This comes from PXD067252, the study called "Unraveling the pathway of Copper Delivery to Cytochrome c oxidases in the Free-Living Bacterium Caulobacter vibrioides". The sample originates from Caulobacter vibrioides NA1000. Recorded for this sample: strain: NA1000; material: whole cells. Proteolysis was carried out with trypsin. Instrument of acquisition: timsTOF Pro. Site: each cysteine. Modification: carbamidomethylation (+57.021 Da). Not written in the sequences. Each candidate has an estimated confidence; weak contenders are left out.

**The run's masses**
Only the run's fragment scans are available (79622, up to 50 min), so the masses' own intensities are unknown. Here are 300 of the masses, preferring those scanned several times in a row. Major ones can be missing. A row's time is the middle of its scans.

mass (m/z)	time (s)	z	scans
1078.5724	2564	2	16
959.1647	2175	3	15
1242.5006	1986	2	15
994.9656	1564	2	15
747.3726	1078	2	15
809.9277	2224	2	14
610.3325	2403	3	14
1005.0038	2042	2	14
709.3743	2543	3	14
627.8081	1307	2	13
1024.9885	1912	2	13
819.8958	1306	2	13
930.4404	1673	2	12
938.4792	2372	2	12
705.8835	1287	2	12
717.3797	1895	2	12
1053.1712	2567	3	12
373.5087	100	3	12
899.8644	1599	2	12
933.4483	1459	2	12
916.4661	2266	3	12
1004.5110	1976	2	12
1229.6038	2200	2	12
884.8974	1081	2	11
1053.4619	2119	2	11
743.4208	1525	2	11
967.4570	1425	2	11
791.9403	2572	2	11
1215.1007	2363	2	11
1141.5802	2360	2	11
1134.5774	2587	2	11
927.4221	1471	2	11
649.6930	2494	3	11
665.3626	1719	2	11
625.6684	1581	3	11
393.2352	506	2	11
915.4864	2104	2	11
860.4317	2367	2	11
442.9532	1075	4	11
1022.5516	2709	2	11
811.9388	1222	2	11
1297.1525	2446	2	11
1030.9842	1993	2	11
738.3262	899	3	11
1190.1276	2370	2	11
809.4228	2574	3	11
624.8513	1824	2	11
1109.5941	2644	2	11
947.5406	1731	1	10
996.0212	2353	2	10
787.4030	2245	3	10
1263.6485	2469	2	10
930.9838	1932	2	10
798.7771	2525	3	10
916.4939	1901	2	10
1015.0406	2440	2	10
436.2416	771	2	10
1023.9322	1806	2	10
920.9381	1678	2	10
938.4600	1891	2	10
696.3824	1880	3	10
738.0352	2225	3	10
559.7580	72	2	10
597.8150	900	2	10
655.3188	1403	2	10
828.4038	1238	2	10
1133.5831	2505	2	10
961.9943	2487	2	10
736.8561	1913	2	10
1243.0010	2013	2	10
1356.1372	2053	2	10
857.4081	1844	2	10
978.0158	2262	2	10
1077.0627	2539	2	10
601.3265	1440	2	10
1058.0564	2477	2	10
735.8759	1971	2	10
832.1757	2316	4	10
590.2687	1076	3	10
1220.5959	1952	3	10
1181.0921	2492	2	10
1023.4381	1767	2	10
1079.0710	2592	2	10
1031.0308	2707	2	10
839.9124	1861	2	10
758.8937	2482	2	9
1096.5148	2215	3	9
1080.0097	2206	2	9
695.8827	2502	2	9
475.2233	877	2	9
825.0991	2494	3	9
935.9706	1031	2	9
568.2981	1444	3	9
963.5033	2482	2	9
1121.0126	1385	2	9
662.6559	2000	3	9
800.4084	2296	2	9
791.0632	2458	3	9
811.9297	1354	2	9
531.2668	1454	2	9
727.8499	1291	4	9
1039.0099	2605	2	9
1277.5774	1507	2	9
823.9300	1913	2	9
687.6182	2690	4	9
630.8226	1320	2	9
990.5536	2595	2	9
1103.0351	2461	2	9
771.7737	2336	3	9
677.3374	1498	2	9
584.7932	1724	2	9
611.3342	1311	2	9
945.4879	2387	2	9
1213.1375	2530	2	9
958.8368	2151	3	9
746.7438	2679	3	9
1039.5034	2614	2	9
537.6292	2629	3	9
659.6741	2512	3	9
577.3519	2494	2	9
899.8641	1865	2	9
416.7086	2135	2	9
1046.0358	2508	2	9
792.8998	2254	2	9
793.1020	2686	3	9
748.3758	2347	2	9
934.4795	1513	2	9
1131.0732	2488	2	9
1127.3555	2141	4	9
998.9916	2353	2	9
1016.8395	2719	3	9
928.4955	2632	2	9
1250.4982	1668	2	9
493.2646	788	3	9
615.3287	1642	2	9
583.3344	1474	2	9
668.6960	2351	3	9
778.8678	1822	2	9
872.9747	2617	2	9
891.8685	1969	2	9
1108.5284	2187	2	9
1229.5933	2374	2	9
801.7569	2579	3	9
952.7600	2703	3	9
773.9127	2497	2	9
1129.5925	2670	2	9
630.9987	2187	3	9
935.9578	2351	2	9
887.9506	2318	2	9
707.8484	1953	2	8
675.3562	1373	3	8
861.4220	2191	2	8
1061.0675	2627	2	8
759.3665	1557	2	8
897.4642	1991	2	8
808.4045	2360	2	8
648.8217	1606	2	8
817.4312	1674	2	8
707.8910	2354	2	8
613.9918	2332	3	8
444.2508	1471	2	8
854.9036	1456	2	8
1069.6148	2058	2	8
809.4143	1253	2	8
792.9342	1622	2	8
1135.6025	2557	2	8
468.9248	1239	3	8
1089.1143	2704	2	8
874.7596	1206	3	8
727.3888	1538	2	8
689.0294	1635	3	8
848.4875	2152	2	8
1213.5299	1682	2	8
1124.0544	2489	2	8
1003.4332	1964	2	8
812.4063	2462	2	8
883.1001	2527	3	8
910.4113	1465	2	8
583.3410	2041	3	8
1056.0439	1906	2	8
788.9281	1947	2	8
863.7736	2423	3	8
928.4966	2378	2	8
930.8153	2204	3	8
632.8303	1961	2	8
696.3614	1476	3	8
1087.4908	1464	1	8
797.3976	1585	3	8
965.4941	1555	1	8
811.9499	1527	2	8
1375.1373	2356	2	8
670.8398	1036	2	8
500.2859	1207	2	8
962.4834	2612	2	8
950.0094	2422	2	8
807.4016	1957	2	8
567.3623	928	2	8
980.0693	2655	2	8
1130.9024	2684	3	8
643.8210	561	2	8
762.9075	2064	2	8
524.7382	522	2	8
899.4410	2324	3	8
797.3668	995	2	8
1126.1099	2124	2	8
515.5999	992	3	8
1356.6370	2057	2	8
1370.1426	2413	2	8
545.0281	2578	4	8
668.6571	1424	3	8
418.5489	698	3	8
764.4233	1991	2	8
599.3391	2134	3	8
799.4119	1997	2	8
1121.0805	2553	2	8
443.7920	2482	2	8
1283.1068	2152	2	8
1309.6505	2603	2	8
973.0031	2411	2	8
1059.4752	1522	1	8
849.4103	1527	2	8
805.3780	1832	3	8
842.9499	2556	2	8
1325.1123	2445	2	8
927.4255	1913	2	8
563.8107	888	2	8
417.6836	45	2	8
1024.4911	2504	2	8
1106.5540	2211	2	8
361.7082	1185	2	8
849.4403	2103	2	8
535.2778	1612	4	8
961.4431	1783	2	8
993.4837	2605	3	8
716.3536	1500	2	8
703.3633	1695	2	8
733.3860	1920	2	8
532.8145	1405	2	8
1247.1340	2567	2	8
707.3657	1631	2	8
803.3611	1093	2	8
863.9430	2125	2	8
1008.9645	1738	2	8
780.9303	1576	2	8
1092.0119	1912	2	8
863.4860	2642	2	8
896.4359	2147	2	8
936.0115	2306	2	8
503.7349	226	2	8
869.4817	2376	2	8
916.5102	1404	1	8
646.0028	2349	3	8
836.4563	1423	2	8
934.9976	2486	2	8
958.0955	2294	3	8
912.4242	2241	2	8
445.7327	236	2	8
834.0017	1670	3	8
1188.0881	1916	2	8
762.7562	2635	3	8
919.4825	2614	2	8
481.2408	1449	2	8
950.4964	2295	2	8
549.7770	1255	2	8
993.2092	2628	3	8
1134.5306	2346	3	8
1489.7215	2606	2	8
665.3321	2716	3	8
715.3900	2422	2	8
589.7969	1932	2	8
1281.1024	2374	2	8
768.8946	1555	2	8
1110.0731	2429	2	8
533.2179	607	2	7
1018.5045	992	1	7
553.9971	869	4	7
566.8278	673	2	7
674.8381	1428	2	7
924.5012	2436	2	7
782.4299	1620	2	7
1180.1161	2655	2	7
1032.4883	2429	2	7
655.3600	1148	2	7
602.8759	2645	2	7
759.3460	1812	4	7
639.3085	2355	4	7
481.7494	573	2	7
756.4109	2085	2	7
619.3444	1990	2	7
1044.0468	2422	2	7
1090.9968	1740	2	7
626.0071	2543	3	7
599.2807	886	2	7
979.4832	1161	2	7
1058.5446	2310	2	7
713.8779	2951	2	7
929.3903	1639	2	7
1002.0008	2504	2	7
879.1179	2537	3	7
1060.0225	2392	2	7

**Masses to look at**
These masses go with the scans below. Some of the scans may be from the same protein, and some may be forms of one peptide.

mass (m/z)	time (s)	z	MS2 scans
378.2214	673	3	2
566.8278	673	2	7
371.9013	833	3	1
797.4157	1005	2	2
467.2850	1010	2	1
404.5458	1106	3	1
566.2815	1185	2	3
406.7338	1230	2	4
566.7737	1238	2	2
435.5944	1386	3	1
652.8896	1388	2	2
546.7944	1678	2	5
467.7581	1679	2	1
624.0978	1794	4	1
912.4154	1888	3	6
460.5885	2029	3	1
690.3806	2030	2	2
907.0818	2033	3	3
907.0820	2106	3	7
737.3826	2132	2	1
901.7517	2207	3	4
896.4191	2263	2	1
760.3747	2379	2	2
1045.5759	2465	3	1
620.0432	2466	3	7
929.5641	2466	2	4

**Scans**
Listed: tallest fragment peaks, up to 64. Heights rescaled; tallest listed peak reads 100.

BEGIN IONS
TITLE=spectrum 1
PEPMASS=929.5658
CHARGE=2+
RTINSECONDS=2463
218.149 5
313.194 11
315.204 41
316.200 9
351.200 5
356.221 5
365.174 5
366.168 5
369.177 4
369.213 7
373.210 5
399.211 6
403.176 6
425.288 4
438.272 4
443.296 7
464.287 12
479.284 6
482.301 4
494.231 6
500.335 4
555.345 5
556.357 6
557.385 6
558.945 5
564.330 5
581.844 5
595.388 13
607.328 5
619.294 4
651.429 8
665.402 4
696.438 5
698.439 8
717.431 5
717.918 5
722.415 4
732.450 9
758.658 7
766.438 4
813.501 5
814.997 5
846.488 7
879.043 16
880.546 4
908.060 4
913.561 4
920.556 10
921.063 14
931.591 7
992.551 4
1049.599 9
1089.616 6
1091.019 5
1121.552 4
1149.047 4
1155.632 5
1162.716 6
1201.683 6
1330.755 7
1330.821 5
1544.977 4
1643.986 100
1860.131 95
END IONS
Candidate sequences:
- TLPIGTIIHNIELKPAK, very strong
Protein: Large ribosomal subunit protein uL2 (rplB, B8H4D7)
Annotated peaks:
* 218.149 = y2
* 315.204 = y3
* 443.296 = y4
* 1049.599 = y9
* 1162.716 = y10
* 581.844 = y10^2+
* 717.431 = y13^2+
* 1643.986 = y15
* 879.043 = y16^2+
* 482.301 = b5
* 696.438 = b7
* 425.288 = y4-18
* 813.501 = y15-18^2+
* 464.287 = b5-18
* 920.556 = precursor-18^2+
* 921.063 = precursor-17^2+
* 356.221 = int IEL
* 369.213 = int PIGT
* 595.388 = int PIGTII

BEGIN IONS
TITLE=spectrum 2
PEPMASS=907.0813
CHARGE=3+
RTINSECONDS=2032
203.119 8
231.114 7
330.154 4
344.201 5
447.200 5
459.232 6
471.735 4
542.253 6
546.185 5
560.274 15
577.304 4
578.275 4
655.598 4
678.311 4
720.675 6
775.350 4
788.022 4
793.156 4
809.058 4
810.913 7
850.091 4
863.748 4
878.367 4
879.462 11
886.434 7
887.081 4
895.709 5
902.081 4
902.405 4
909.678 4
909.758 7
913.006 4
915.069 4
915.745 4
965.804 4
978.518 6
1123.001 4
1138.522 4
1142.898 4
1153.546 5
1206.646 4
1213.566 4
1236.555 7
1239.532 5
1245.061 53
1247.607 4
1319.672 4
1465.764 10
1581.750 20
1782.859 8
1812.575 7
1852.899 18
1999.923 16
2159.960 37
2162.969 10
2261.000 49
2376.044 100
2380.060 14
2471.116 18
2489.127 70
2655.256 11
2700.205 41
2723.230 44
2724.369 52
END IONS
Candidate sequences:
- MVLDTCM[+15.9949]ATVGAVSNPDHMNQNLGK, strong
Protein: Large ribosomal subunit protein uL2 (rplB, B8H4D7)
Annotated peaks:
* 1153.546 = y10
* 1581.750 = y15
* 1852.899 = y18
* 1999.923 = y19
* 2159.960 = y20
* 2261.000 = y21
* 2376.044 = y22
* 2489.127 = y23
* 1245.061 = y23^2+
* 231.114 = b2
* 344.201 = b3
* 459.232 = b4
* 560.274 = b5
* 2471.116 = y23-18
* 1236.555 = y23-17^2+
* 203.119 = a2

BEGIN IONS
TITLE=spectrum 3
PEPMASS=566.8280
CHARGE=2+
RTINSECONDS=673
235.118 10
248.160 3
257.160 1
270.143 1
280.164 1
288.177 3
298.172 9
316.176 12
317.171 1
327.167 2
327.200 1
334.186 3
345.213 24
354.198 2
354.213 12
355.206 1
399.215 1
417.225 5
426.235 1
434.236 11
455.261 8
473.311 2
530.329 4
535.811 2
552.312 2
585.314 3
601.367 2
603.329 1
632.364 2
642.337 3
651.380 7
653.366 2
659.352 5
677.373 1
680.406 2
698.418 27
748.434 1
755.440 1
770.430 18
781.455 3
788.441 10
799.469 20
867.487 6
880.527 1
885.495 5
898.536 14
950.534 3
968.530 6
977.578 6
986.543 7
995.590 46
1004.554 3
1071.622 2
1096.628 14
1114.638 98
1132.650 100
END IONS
Candidate sequences:
- HPVTPAGKPTK, very strong
Protein: Large ribosomal subunit protein uL2 (rplB, B8H4D7)
Annotated peaks:
* 248.160 = y2
* 345.213 = y3
* 473.311 = y4
* 530.329 = y5
* 601.367 = y6
* 698.418 = y7
* 799.469 = y8
* 898.536 = y9
* 995.590 = y10
* 235.118 = b2
* 334.186 = b3
* 603.329 = b6
* 788.441 = b8
* 885.495 = b9
* 986.543 = b10
* 327.200 = y3-18
* 680.406 = y7-18
* 781.455 = y8-18
* 880.527 = y9-18
* 977.578 = y10-18
* 316.176 = b3-18
* 417.225 = b4-18
* 585.314 = b6-18
* 642.337 = b7-18
* 770.430 = b8-18
* 867.487 = b9-18
* 968.530 = b10-18
* 1132.650 = precursor
* 257.160 = int AGK
* 270.143 = int TPA
* 327.167 = int TPAG
* 354.213 = int PAGK
* 552.312 = int PAGKPT

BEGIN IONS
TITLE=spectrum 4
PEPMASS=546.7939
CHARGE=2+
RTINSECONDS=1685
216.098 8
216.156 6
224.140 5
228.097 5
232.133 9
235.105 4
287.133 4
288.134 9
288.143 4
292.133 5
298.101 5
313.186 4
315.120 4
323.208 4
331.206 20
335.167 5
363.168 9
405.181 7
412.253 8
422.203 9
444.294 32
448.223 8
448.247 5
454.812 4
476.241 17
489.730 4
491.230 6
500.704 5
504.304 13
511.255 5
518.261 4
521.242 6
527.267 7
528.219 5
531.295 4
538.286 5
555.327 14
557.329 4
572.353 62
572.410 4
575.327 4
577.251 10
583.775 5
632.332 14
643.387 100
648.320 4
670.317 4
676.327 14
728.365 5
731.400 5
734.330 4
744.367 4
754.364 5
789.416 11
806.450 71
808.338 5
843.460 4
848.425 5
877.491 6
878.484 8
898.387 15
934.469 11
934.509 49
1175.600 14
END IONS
Candidate sequences:
- SAGAYAQLVGR, very strong
Protein: Large ribosomal subunit protein uL2 (rplB, B8H4D7)
Annotated peaks:
* 331.206 = y3
* 444.294 = y4
* 572.353 = y5
* 643.387 = y6
* 806.450 = y7
* 877.491 = y8
* 934.509 = y9
* 216.098 = b3
* 287.133 = b4
* 521.242 = b6
* 555.327 = y5-17
* 789.416 = y7-17
* 744.367 = b8-18
* 538.286 = precursor-17^2+
* 235.105 = int AY
* 313.186 = int AQL
* 363.168 = int YAQ
* 412.253 = int AQLV

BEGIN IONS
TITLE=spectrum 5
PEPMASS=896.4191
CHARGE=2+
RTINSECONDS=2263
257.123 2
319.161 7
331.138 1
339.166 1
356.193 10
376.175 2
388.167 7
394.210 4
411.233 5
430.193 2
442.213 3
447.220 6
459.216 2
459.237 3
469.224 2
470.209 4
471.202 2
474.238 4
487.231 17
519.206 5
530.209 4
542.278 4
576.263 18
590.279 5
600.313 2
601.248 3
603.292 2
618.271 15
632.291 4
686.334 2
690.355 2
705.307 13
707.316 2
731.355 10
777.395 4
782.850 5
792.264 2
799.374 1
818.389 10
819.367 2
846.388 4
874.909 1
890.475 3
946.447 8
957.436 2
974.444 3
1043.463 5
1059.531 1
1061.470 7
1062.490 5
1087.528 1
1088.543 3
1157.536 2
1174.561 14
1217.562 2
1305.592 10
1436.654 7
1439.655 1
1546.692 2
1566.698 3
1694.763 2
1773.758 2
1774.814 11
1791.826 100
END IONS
Candidate sequences:
- VGAQMMLDQLEEQDGK, very strong
Protein: Cyclic-di-GMP phosphodiesterase, flagellum assembly factor TipF (tipF, A0A0H3C7P6)
Annotated peaks:
* 319.161 = y3
* 447.220 = y4
* 576.263 = y5
* 705.307 = y6
* 818.389 = y7
* 946.447 = y8
* 1061.470 = y9
* 1174.561 = y10
* 1305.592 = y11
* 1436.654 = y12
* 782.850 = y13^2+
* 356.193 = b4
* 487.231 = b5
* 618.271 = b6
* 731.355 = b7
* 846.388 = b8
* 974.444 = b9
* 1087.528 = b10
* 430.193 = y4-17
* 1043.463 = y9-18
* 1157.536 = y10-17
* 1546.692 = y13-18
* 339.166 = b4-17
* 469.224 = b5-18
* 470.209 = b5-17
* 601.248 = b6-17
* 459.237 = a5
* 590.279 = a6
* 1059.531 = a10
* 1791.826 = precursor
* 257.123 = int GAQ
* 376.175 = int MML
* 388.167 = int GAQM

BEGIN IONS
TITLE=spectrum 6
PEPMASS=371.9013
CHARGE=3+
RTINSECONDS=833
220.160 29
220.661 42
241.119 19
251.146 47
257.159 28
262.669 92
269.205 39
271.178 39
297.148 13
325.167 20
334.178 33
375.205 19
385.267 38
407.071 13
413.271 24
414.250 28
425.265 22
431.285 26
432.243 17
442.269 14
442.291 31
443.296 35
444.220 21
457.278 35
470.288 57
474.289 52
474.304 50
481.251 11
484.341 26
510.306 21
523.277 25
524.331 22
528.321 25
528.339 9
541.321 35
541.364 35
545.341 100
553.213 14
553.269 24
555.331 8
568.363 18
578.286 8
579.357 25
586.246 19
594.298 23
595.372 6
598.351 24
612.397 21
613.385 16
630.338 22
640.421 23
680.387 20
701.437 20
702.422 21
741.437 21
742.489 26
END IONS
Candidate sequences:
- RKQGVATVVR, very strong
Protein: Large ribosomal subunit protein uL2 (rplB, B8H4D7)
Annotated peaks:
* 474.304 = y4
* 545.341 = y5
* 701.437 = y7
* 470.288 = b4
* 741.437 = b7
* 257.159 = y2-17
* 457.278 = y4-17
* 528.321 = y5-17
* 385.267 = a3
* 442.291 = a4

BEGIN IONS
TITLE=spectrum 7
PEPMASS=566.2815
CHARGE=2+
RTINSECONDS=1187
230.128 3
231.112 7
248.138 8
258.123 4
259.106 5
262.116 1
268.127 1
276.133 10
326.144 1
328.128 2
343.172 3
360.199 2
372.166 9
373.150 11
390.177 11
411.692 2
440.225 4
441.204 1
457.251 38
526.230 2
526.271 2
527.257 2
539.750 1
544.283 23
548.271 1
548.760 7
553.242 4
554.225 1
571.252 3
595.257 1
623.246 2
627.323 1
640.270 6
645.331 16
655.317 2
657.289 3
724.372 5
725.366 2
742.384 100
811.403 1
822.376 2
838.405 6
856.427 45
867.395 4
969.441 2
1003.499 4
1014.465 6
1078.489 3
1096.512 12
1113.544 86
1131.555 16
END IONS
Candidate sequences:
- QFNPTSPGQR, very strong
Protein: Large ribosomal subunit protein uL2 (rplB, B8H4D7)
Annotated peaks:
* 360.199 = y3
* 457.251 = y4
* 544.283 = y5
* 645.331 = y6
* 742.384 = y7
* 856.427 = y8
* 1003.499 = y9
* 276.133 = b2
* 390.177 = b3
* 343.172 = y3-17
* 440.225 = y4-17
* 526.271 = y5-18
* 527.257 = y5-17
* 627.323 = y6-18
* 724.372 = y7-18
* 258.123 = b2-18
* 259.106 = b2-17
* 372.166 = b3-18
* 373.150 = b3-17
* 571.252 = b5-17
* 248.138 = a2
* 1131.555 = precursor

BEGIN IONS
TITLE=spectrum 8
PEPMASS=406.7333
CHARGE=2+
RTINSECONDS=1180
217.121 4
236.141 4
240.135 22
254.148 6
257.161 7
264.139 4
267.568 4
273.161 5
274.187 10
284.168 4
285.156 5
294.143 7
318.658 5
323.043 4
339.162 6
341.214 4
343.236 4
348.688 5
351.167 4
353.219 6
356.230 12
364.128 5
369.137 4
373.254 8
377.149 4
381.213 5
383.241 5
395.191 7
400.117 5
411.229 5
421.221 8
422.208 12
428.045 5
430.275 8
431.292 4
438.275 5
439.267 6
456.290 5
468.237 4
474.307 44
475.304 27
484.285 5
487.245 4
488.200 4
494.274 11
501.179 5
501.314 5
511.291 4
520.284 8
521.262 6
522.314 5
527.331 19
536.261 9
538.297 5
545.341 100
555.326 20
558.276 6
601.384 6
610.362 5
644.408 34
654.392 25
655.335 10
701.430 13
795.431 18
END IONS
Relative to scan 6, this peptide measures about 301.23 Da lighter. Shared peaks include scan 6's y4, y5 and y7.
Candidate sequences:
- [-17.0265]-QGVATVVR, very strong
Protein: Large ribosomal subunit protein uL2 (rplB, B8H4D7)
Annotated peaks:
* 274.187 = y2
* 373.254 = y3
* 474.307 = y4
* 545.341 = y5
* 644.408 = y6
* 701.430 = y7
* 339.162 = b4
* 257.161 = y2-17
* 356.230 = y3-17
* 456.290 = y4-18
* 527.331 = y5-18
* 422.208 = b5-18
* 240.135 = a3

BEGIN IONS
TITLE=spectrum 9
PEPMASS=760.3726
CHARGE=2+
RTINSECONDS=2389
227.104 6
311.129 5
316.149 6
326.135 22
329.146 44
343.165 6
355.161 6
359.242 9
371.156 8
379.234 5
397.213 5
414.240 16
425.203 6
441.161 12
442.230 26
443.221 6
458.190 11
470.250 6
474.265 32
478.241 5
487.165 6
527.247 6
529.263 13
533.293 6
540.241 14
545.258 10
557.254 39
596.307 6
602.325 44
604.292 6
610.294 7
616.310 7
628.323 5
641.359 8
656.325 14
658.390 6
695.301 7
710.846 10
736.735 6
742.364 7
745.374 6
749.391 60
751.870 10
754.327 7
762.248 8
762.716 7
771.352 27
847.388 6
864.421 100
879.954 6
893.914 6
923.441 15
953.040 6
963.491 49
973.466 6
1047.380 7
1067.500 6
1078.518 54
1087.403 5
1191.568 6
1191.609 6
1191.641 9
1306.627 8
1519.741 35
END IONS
Candidate sequences:
- VNDLDVDFQDLAR, very strong
Protein: Cyclic-di-GMP phosphodiesterase, flagellum assembly factor TipF (tipF, A0A0H3C7P6)
Annotated peaks:
* 359.242 = y3
* 474.265 = y4
* 602.325 = y5
* 749.391 = y6
* 864.421 = y7
* 963.491 = y8
* 1078.518 = y9
* 1191.609 = y10
* 596.307 = y10^2+
* 1306.627 = y11
* 710.846 = y12^2+
* 329.146 = b3
* 442.230 = b4
* 557.254 = b5
* 656.325 = b6
* 771.352 = b7
* 847.388 = y7-17
* 425.203 = b4-17
* 754.327 = b7-17
* 529.263 = a5
* 1519.741 = precursor
* 458.190 = int NDLD

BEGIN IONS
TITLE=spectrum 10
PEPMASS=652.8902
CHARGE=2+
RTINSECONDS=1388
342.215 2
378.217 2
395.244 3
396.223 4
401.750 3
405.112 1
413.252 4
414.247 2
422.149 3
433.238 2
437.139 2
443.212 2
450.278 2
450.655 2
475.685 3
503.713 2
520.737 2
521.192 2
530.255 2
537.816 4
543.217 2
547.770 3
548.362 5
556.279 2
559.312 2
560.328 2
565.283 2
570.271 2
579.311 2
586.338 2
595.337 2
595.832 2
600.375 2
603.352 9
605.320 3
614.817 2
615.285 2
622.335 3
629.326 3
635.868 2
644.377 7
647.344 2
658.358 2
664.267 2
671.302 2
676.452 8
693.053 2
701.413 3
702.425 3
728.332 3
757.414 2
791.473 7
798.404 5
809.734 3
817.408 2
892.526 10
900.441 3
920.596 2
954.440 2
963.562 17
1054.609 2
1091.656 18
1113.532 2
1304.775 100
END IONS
Candidate sequences:
- VNKATDKFIIR, very strong
Protein: Large ribosomal subunit protein uL2 (rplB, B8H4D7)
Annotated peaks:
* 548.362 = y4
* 676.452 = y5
* 791.473 = y6
* 892.526 = y7
* 963.562 = y8
* 1091.656 = y9
* 603.352 = y10^2+
* 342.215 = b3
* 413.252 = b4
* 629.326 = b6
* 757.414 = b7
* 537.816 = y9-17^2+
* 395.244 = b4-18
* 396.223 = b4-17
* 644.377 = precursor-17^2+
* 1304.775 = precursor

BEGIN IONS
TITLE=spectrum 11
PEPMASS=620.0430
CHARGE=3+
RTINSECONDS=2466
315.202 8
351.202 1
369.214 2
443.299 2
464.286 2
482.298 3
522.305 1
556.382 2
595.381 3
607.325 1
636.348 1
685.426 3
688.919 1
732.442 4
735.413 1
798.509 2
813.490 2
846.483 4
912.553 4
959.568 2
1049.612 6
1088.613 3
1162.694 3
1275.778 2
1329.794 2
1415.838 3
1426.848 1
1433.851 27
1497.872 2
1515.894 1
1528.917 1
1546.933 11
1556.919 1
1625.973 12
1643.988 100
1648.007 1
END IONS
Same neutral mass as scan 1, at another charge and at about the same time. The peaks in common include that scan's b5, y3, y4, y9, y10 and y15.
Candidate sequences:
- TLPIGTIIHNIELKPAK, very strong
Protein: Large ribosomal subunit protein uL2 (rplB, B8H4D7)
Annotated peaks:
* 315.202 = y3
* 443.299 = y4
* 556.382 = y5
* 685.426 = y6
* 798.509 = y7
* 912.553 = y8
* 1049.612 = y9
* 1162.694 = y10
* 1275.778 = y11
* 688.919 = y12^2+
* 1433.851 = y13
* 1546.933 = y14
* 1643.988 = y15
* 482.298 = b5
* 1415.838 = b13
* 1528.917 = y14-18
* 1625.973 = y15-18
* 813.490 = y15-18^2+
* 464.286 = b5-18
* 369.214 = int PIGT
* 595.381 = int PIGTII

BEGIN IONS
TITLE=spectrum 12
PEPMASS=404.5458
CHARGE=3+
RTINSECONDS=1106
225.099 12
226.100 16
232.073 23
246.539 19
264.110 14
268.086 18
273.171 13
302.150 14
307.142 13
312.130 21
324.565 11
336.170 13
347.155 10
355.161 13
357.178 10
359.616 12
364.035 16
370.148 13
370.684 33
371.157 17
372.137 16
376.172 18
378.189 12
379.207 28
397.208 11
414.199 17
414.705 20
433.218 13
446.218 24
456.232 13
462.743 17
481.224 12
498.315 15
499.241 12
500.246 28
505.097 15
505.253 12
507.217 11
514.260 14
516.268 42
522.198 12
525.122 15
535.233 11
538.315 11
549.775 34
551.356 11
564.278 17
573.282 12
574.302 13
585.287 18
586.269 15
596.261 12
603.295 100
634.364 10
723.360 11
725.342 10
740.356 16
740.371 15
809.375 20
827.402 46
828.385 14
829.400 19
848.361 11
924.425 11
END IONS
Candidate sequences:
- IASISHSHFGR, very strong
Protein: Peptidoglycan glycosyltransferase MrdB (rodA, A0A0H3C9W3)
Annotated peaks:
* 379.207 = y3
* 516.268 = y4
* 603.295 = y5
* 302.150 = y5^2+
* 740.356 = y6
* 370.684 = y6^2+
* 827.402 = y7
* 414.199 = y7^2+
* 514.260 = y9^2+
* 549.775 = y10^2+
* 499.241 = y4-17
* 585.287 = y5-18
* 586.269 = y5-17
* 809.375 = y7-18
* 505.253 = y9-18^2+
* 312.130 = int SHS

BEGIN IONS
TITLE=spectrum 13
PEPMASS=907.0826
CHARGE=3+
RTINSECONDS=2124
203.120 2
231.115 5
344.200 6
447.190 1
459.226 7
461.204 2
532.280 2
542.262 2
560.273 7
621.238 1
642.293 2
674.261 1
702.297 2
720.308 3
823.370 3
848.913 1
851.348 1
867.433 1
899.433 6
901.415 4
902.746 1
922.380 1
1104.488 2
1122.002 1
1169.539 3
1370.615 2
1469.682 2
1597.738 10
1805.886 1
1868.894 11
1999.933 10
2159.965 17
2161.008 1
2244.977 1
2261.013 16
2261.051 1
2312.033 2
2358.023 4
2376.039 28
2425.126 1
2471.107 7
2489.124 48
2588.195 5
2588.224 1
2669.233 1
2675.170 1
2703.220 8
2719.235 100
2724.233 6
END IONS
Same precursor as scan 2, but 2 min later. A modification may sit on another residue here, which would move the fragments between the two sites. The peaks in common include scan 2's b3, b4, b5, y19, y20, y21, y22 and y23.
Candidate sequences:
- MVLDTCMATVGAVSNPDHM[+15.9949]NQNLGK, very strong
Protein: Large ribosomal subunit protein uL2 (rplB, B8H4D7)
Annotated peaks:
* 1169.539 = y10
* 642.293 = y11^2+
* 1370.615 = y12
* 1469.682 = y13
* 1597.738 = y15
* 848.913 = y16^2+
* 899.433 = y17^2+
* 1868.894 = y18
* 1999.933 = y19
* 2159.965 = y20
* 2261.013 = y21
* 2376.039 = y22
* 2489.124 = y23
* 2588.195 = y24
* 231.115 = b2
* 344.200 = b3
* 459.226 = b4
* 560.273 = b5
* 720.308 = b6
* 851.348 = b7
* 922.380 = b8
* 867.433 = y17-64^2+
* 1122.002 = y21-18^2+
* 2312.033 = y22-64
* 2358.023 = y22-18
* 2425.126 = y23-64
* 2471.107 = y23-18
* 542.262 = b5-18
* 702.297 = b6-18
* 1104.488 = b10-18
* 203.120 = a2
* 532.280 = a5
* 901.415 = precursor-17^3+
* 2719.235 = precursor

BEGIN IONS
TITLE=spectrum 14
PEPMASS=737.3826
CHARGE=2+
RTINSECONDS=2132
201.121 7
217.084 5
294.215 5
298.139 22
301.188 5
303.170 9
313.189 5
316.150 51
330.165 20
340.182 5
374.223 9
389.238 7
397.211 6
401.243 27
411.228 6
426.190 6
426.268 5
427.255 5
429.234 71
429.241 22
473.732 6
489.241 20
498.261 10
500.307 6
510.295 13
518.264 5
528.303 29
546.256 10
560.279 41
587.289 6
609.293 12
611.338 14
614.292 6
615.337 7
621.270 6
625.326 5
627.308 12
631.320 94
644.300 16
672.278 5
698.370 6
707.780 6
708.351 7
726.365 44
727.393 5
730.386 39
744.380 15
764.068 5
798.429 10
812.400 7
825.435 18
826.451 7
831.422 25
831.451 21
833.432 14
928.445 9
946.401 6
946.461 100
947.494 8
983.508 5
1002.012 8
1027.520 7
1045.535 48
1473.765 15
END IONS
Candidate sequences:
- VTDLVDTVAADAQR, very strong
Protein: Cyclic-di-GMP phosphodiesterase, flagellum assembly factor TipF (tipF, A0A0H3C7P6)
Annotated peaks:
* 489.241 = y4
* 560.279 = y5
* 631.320 = y6
* 730.386 = y7
* 831.422 = y8
* 946.461 = y9
* 473.732 = y9^2+
* 1045.535 = y10
* 201.121 = b2
* 316.150 = b3
* 429.234 = b4
* 528.303 = b5
* 744.380 = b7
* 614.292 = y6-17
* 928.445 = y9-18
* 1027.520 = y10-18
* 298.139 = b3-18
* 411.228 = b4-18
* 510.295 = b5-18
* 625.326 = b6-18
* 726.365 = b7-18
* 825.435 = b8-18
* 500.307 = a5
* 1473.765 = precursor
* 217.084 = int TD
* 330.165 = int TDL

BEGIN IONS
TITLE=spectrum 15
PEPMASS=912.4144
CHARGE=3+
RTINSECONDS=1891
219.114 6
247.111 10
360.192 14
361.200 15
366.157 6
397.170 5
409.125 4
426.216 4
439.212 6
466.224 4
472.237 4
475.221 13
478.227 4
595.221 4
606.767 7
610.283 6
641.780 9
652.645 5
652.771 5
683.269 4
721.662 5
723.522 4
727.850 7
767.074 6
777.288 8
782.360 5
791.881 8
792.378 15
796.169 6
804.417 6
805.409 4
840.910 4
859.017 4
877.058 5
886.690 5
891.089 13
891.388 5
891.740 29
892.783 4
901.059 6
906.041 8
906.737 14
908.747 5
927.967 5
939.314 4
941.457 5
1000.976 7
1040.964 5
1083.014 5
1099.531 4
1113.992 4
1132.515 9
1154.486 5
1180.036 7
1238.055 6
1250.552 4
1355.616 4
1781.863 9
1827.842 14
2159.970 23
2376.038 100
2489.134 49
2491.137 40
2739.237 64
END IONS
Compared with scan 13, this peptide measures about 16.00 Da heavier. The peaks in common include scan 13's y20, y22 and y23. Moved by the same mass: scan 13's b2 to 247.111, b3 to 360.192, b4 to 475.221.
Candidate sequences:
- M[+15.9949]VLDTCM[+15.9949]ATVGAVSNPDHMNQNLGK, strong
Protein: Large ribosomal subunit protein uL2 (rplB, B8H4D7)
Annotated peaks:
* 941.457 = y8
* 840.910 = y16^2+
* 1781.863 = y17
* 2159.970 = y20
* 2376.038 = y22
* 2489.134 = y23
* 247.111 = b2
* 360.192 = b3
* 475.221 = b4
* 1154.486 = b10
* 1250.552 = y11-17
* 782.360 = y15-18^2+
* 219.114 = a2
* 906.737 = precursor-17^3+

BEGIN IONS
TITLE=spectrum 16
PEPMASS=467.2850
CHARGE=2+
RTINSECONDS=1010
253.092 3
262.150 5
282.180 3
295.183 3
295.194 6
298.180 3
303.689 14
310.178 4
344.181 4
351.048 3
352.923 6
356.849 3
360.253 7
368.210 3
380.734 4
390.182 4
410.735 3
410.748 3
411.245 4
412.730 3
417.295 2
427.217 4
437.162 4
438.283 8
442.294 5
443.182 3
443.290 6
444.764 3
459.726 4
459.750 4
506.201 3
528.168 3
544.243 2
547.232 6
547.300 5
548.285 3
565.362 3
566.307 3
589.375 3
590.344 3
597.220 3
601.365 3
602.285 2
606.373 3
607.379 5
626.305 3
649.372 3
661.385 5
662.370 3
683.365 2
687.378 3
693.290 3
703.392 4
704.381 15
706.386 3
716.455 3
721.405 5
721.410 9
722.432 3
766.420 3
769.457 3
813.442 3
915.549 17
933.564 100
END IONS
Candidate sequences:
- LVDFKRR, strong
Protein: Large ribosomal subunit protein uL2 (rplB, B8H4D7)
Annotated peaks:
* 606.373 = y4
* 721.410 = y5
* 410.748 = y6^2+
* 442.294 = y3-17
* 295.183 = y4-17^2+
* 703.392 = y5-18
* 704.381 = y5-17
* 310.178 = b3-18
* 933.564 = precursor

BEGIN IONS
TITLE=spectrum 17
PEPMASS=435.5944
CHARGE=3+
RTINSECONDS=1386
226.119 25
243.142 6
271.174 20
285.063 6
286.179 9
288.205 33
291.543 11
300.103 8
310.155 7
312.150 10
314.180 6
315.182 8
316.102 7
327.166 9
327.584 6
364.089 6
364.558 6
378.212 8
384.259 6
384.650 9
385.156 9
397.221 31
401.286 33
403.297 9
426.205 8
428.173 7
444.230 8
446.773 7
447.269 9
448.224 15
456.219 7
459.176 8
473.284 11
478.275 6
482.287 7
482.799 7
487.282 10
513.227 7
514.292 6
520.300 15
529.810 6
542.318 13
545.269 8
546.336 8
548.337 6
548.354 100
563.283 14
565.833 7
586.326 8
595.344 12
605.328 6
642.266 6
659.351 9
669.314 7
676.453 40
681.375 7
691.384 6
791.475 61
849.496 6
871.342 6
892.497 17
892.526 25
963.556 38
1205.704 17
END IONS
The same neutral mass as scan 10, at another charge and at about the same time. Shared peaks include that scan's y4, y5, y6, y7 and y8.
Candidate sequences:
- VNKATDKFIIR, very strong
Protein: Large ribosomal subunit protein uL2 (rplB, B8H4D7)
Annotated peaks:
* 288.205 = y2
* 401.286 = y3
* 548.354 = y4
* 676.453 = y5
* 791.475 = y6
* 892.526 = y7
* 446.773 = y7^2+
* 963.556 = y8
* 482.287 = y8^2+
* 546.336 = y9^2+
* 364.558 = y9^3+
* 1205.704 = y10
* 514.292 = b5
* 565.833 = b10^2+
* 271.174 = y2-17
* 384.259 = y3-17
* 473.284 = y8-18^2+
* 444.230 = b8-17^2+
* 314.180 = int NKA

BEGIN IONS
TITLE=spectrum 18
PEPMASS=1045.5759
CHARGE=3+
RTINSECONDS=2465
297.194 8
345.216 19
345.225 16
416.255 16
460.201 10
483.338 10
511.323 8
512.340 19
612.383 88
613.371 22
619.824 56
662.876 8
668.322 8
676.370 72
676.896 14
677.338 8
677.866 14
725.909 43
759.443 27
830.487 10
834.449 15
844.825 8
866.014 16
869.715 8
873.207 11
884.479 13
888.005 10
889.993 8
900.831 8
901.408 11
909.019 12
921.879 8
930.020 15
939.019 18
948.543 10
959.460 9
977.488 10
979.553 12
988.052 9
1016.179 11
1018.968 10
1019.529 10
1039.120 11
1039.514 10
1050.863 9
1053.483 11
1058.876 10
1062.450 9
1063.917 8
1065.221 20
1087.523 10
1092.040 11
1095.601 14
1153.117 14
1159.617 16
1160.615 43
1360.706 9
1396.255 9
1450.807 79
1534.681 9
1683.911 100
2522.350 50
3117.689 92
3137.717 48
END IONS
Candidate sequences: no reliable match
Several fragments fit a peptide of similar m/z: RAVLAPGTQTENLVPVQTVNTNAFPVAGIR [z=3] - y3 345.225, y6 612.383, y8 830.487, y11 1159.617, b14 1450.807, y16 1683.911, b24 2522.350

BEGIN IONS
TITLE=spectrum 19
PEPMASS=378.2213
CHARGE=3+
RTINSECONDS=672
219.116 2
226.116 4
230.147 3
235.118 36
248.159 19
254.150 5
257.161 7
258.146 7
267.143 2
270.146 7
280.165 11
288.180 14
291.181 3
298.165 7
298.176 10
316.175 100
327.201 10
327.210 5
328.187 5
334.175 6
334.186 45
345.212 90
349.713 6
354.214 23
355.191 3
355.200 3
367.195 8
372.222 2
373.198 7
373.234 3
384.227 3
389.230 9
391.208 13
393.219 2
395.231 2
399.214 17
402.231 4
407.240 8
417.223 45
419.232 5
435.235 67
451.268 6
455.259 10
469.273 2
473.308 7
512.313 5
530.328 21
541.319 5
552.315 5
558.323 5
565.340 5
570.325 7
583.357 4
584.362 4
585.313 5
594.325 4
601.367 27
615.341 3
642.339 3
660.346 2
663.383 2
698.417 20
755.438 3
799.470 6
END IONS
Same neutral mass as scan 3, at another charge and at about the same time. Recurring here: scan 3's b3, y2, y3, y4, y5, y6, y7 and y8.
Candidate sequences:
- HPVTPAGKPTK, very strong
Protein: Large ribosomal subunit protein uL2 (rplB, B8H4D7)
Annotated peaks:
* 248.159 = y2
* 345.212 = y3
* 473.308 = y4
* 530.328 = y5
* 601.367 = y6
* 698.417 = y7
* 349.713 = y7^2+
* 799.470 = y8
* 235.118 = b2
* 334.186 = b3
* 435.235 = b4
* 660.346 = b7
* 230.147 = y2-18
* 327.201 = y3-18
* 328.187 = y3-17
* 512.313 = y5-18
* 583.357 = y6-18
* 316.175 = b3-18
* 417.223 = b4-18
* 585.313 = b6-18
* 642.339 = b7-18
* 407.240 = a4
* 226.116 = int PAG
* 257.161 = int AGK
* 270.146 = int TPA
* 280.165 = int PVT-18
* 298.176 = int PVT
* 354.214 = int PAGK
* 384.227 = int GKPT
* 395.231 = int PVTP
* 451.268 = int PAGKP
* 552.315 = int PAGKPT

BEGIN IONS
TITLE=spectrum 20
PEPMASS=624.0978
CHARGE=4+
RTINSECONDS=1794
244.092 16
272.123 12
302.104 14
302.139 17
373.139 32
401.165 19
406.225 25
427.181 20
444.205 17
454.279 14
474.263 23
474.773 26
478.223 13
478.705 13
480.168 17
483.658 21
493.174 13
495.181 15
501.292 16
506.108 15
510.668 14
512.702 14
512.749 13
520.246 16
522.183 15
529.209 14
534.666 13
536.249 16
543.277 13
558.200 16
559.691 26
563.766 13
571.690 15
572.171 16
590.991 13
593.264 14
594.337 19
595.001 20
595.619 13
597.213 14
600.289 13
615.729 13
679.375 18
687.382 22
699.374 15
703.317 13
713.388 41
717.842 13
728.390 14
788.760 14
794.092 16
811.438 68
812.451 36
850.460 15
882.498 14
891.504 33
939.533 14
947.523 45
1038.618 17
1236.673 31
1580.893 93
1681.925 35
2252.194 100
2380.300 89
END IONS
Candidate sequences:
- LKAGDEVVTAEKVDVKPGNASPLR, strong
Protein: Large ribosomal subunit protein uL2 (rplB, B8H4D7)
Annotated peaks:
* 811.438 = y8
* 406.225 = y8^2+
* 939.533 = y9
* 1038.618 = y10
* 1580.893 = y15
* 1681.925 = y16
* 594.337 = y17^3+
* 2252.194 = y22
* 2380.300 = y23
* 794.092 = y23^3+
* 713.388 = b7
* 812.451 = b8
* 728.390 = b14^2+
* 454.279 = y4-18
* 882.498 = y17-17^2+
* 244.092 = int AGD
* 373.139 = int AGDE
* 401.165 = int GDEV

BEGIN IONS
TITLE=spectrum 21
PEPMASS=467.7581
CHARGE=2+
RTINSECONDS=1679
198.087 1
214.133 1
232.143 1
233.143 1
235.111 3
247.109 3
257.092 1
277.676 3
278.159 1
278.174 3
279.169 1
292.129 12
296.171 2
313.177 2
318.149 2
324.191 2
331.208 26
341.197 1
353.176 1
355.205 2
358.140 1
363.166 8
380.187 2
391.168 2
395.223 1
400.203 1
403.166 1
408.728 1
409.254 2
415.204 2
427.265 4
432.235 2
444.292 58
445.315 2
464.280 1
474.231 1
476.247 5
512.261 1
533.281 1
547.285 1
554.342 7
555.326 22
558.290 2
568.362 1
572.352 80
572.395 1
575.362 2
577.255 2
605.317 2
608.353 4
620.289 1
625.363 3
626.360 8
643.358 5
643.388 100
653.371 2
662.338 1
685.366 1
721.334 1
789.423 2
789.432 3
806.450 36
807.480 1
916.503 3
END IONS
Relative to scan 4, the neutral mass is about 158.07 Da lighter. Shared peaks include scan 4's y3, y4, y5, y6 and y7. Moved by the same mass: that scan's b6 to 363.166 (b4 here).
Candidate sequences:
- GAYAQLVGR, very strong
Protein: Large ribosomal subunit protein uL2 (rplB, B8H4D7)
Annotated peaks:
* 232.143 = y2
* 331.208 = y3
* 444.292 = y4
* 572.352 = y5
* 643.388 = y6
* 806.450 = y7
* 292.129 = b3
* 363.166 = b4
* 427.265 = y4-17
* 555.326 = y5-17
* 626.360 = y6-17
* 789.423 = y7-17
* 685.366 = b7-18
* 476.247 = int YAQL

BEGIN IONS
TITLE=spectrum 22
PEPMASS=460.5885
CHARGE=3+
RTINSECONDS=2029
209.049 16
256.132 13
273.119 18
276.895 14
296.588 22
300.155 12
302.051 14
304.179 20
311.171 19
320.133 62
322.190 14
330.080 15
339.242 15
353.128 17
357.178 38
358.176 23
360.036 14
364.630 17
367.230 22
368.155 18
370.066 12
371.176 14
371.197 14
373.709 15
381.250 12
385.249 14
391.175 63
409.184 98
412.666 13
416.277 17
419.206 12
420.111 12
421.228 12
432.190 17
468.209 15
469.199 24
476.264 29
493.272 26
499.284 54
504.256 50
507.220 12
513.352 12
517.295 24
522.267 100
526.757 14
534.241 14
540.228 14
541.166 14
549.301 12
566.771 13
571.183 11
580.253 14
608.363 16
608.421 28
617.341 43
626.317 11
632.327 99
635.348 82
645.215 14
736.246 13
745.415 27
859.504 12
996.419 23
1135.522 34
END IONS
Candidate sequences:
- EAHAILLDQIEK, strong
Protein: Cyclic-di-GMP phosphodiesterase, flagellum assembly factor TipF (tipF, A0A0H3C7P6)
Annotated peaks:
* 517.295 = y4
* 632.327 = y5
* 745.415 = y6
* 409.184 = b4
* 522.267 = b5
* 635.348 = b6
* 499.284 = y4-18
* 320.133 = b3-18
* 391.175 = b4-18
* 504.256 = b5-18
* 617.341 = b6-18
* 322.190 = int HAI
* 357.178 = int LDQ

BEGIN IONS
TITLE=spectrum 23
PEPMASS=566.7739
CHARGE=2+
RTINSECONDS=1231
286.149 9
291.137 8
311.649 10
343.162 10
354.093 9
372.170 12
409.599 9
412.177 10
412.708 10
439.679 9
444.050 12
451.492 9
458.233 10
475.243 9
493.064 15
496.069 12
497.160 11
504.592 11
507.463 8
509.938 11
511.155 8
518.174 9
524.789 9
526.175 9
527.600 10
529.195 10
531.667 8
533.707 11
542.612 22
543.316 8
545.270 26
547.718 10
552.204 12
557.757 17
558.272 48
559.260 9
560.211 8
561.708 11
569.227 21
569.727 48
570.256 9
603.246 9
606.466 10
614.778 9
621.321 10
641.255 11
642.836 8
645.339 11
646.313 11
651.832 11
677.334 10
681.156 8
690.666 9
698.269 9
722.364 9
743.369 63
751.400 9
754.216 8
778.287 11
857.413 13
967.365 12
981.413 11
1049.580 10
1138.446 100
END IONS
Relative to scan 7, this peptide measures about 0.98 Da heavier. Shifted by that mass: that scan's y4 to 458.233, y5 to 545.270, y6 to 646.313, y7 to 743.369, y8 to 857.413.
Candidate sequences:
- QFNPTSPGQ[+0.9840]R, strong
Protein: Large ribosomal subunit protein uL2 (rplB, B8H4D7)
Annotated peaks:
* 458.233 = y4
* 545.270 = y5
* 646.313 = y6
* 743.369 = y7
* 857.413 = y8
* 286.149 = y2-18
* 372.170 = b3-18
* 570.256 = b5-18
* 557.757 = precursor-18^2+

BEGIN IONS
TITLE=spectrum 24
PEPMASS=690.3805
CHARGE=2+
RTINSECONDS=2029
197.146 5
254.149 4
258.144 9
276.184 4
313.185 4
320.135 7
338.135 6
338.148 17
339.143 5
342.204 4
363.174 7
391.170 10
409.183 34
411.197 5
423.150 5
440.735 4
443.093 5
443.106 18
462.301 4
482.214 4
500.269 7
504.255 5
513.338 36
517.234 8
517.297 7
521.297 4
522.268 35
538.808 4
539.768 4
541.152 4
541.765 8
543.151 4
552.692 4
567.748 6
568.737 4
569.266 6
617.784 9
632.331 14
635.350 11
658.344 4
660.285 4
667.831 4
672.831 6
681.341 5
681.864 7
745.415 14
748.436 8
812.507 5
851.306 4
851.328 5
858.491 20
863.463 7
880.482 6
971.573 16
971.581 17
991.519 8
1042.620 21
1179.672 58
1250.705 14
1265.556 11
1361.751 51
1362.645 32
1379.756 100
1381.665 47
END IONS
Same neutral mass as scan 22, at another charge and at about the same time. The peaks in common include scan 22's b4, b5, b6, y4, y5 and y6.
Candidate sequences:
- EAHAILLDQIEK, very strong
Protein: Cyclic-di-GMP phosphodiesterase, flagellum assembly factor TipF (tipF, A0A0H3C7P6)
Annotated peaks:
* 517.297 = y4
* 632.331 = y5
* 745.415 = y6
* 858.491 = y7
* 971.581 = y8
* 1042.620 = y9
* 1179.672 = y10
* 1250.705 = y11
* 338.148 = b3
* 409.183 = b4
* 522.268 = b5
* 635.350 = b6
* 748.436 = b7
* 863.463 = b8
* 991.519 = b9
* 258.144 = y2-18
* 500.269 = y4-17
* 320.135 = b3-18
* 391.170 = b4-18
* 504.255 = b5-18
* 681.864 = precursor-17^2+
* 1379.756 = precursor
* 342.204 = int LLD

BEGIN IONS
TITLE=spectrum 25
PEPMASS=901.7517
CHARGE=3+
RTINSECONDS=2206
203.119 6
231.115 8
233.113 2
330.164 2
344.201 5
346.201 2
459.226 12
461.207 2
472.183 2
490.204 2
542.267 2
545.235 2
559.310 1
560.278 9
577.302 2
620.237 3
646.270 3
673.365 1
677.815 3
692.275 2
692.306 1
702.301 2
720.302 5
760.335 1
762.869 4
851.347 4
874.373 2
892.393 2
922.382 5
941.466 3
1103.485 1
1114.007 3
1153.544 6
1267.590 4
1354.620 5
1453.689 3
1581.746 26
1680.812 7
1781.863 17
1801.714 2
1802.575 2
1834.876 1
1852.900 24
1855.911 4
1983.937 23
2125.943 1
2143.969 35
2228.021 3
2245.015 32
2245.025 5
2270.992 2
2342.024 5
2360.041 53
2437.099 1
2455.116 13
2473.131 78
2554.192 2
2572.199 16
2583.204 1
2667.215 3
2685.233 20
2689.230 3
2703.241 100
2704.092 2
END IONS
Compared with scan 2, this peptide measures about 15.99 Da lighter. Recurring here: that scan's b2, b3, b4, b5, y10, y15 and y18. Shifted by that mass: that scan's y19 to 1983.937, y20 to 2143.969, y21 to 2245.015, y22 to 2360.041, y23 to 2473.131.
Candidate sequences:
- MVLDTCMATVGAVSNPDHMNQNLGK, very strong
Protein: Large ribosomal subunit protein uL2 (rplB, B8H4D7)
Annotated peaks:
* 673.365 = y6
* 941.466 = y8
* 1153.544 = y10
* 1267.590 = y11
* 1354.620 = y12
* 677.815 = y12^2+
* 1453.689 = y13
* 762.869 = y14^2+
* 1581.746 = y15
* 1680.812 = y16
* 1781.863 = y17
* 1852.900 = y18
* 1983.937 = y19
* 2143.969 = y20
* 2245.015 = y21
* 2360.041 = y22
* 2473.131 = y23
* 2572.199 = y24
* 231.115 = b2
* 344.201 = b3
* 459.226 = b4
* 560.278 = b5
* 720.302 = b6
* 851.347 = b7
* 922.382 = b8
* 1834.876 = y18-18
* 2125.943 = y20-18
* 1114.007 = y21-18^2+
* 2342.024 = y22-18
* 2455.116 = y23-18
* 2554.192 = y24-18
* 542.267 = b5-18
* 702.301 = b6-18
* 203.119 = a2
* 2703.241 = precursor
* 330.164 = int LDT

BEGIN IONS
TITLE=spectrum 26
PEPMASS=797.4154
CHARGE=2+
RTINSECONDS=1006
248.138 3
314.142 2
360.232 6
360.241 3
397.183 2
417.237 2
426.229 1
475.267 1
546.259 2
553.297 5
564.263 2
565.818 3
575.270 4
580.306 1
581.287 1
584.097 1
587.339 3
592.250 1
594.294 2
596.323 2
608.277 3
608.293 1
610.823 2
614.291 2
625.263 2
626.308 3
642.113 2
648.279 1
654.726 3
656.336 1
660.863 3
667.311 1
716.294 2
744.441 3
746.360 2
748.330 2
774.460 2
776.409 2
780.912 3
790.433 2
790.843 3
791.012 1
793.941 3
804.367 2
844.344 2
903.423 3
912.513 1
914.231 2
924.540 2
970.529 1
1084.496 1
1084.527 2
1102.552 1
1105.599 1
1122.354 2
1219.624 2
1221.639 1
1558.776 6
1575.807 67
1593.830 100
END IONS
Candidate sequences: unassigned

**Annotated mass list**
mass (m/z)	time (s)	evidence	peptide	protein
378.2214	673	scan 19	HPVTPAGKPTK	rplB
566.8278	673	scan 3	HPVTPAGKPTK	rplB
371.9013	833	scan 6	RKQGVATVVR	rplB
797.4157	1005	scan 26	unknown	-
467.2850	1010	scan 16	LVDFKRR	rplB
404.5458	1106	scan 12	IASISHSHFGR	rodA
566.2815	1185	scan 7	QFNPTSPGQR	rplB
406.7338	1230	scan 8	[-17.0265]-QGVATVVR	rplB
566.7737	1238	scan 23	QFNPTSPGQ[+0.9840]R	rplB
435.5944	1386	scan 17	VNKATDKFIIR	rplB
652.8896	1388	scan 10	VNKATDKFIIR	rplB
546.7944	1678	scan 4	SAGAYAQLVGR	rplB
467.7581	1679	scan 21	GAYAQLVGR	rplB
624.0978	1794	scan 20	LKAGDEVVTAEKVDVKPGNASPLR	rplB
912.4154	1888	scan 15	M[+15.9949]VLDTCM[+15.9949]ATVGAVSNPDHMNQNLGK	rplB
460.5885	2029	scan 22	EAHAILLDQIEK	tipF
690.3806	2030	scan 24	EAHAILLDQIEK	tipF
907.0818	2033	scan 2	MVLDTCM[+15.9949]ATVGAVSNPDHMNQNLGK	rplB
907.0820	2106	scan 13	MVLDTCMATVGAVSNPDHM[+15.9949]NQNLGK	rplB
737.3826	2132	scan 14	VTDLVDTVAADAQR	tipF
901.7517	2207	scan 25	MVLDTCMATVGAVSNPDHMNQNLGK	rplB
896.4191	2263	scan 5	VGAQMMLDQLEEQDGK	tipF
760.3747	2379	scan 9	VNDLDVDFQDLAR	tipF
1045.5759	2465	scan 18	unknown	-
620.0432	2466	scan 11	TLPIGTIIHNIELKPAK	rplB
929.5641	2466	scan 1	TLPIGTIIHNIELKPAK	rplB

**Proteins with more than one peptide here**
- Scans 1, 2, 3, 4, 6, 7, 8, 10, 11, 13, 15, 16, 17, 19, 20, 21, 23 and 25: 11 peptides of Large ribosomal subunit protein uL2 (rplB, B8H4D7). These scans cover residues 5-14, 64-79, 110-150, 157-167, 183-207, 244-254 and 260-270 of its 279 residues.
- Scans 5, 9, 14, 22 and 24: 4 peptides of Cyclic-di-GMP phosphodiesterase, flagellum assembly factor TipF (tipF, A0A0H3C7P6). These scans cover residues 100-111, 116-129, 333-345 and 353-368 of its 452 residues.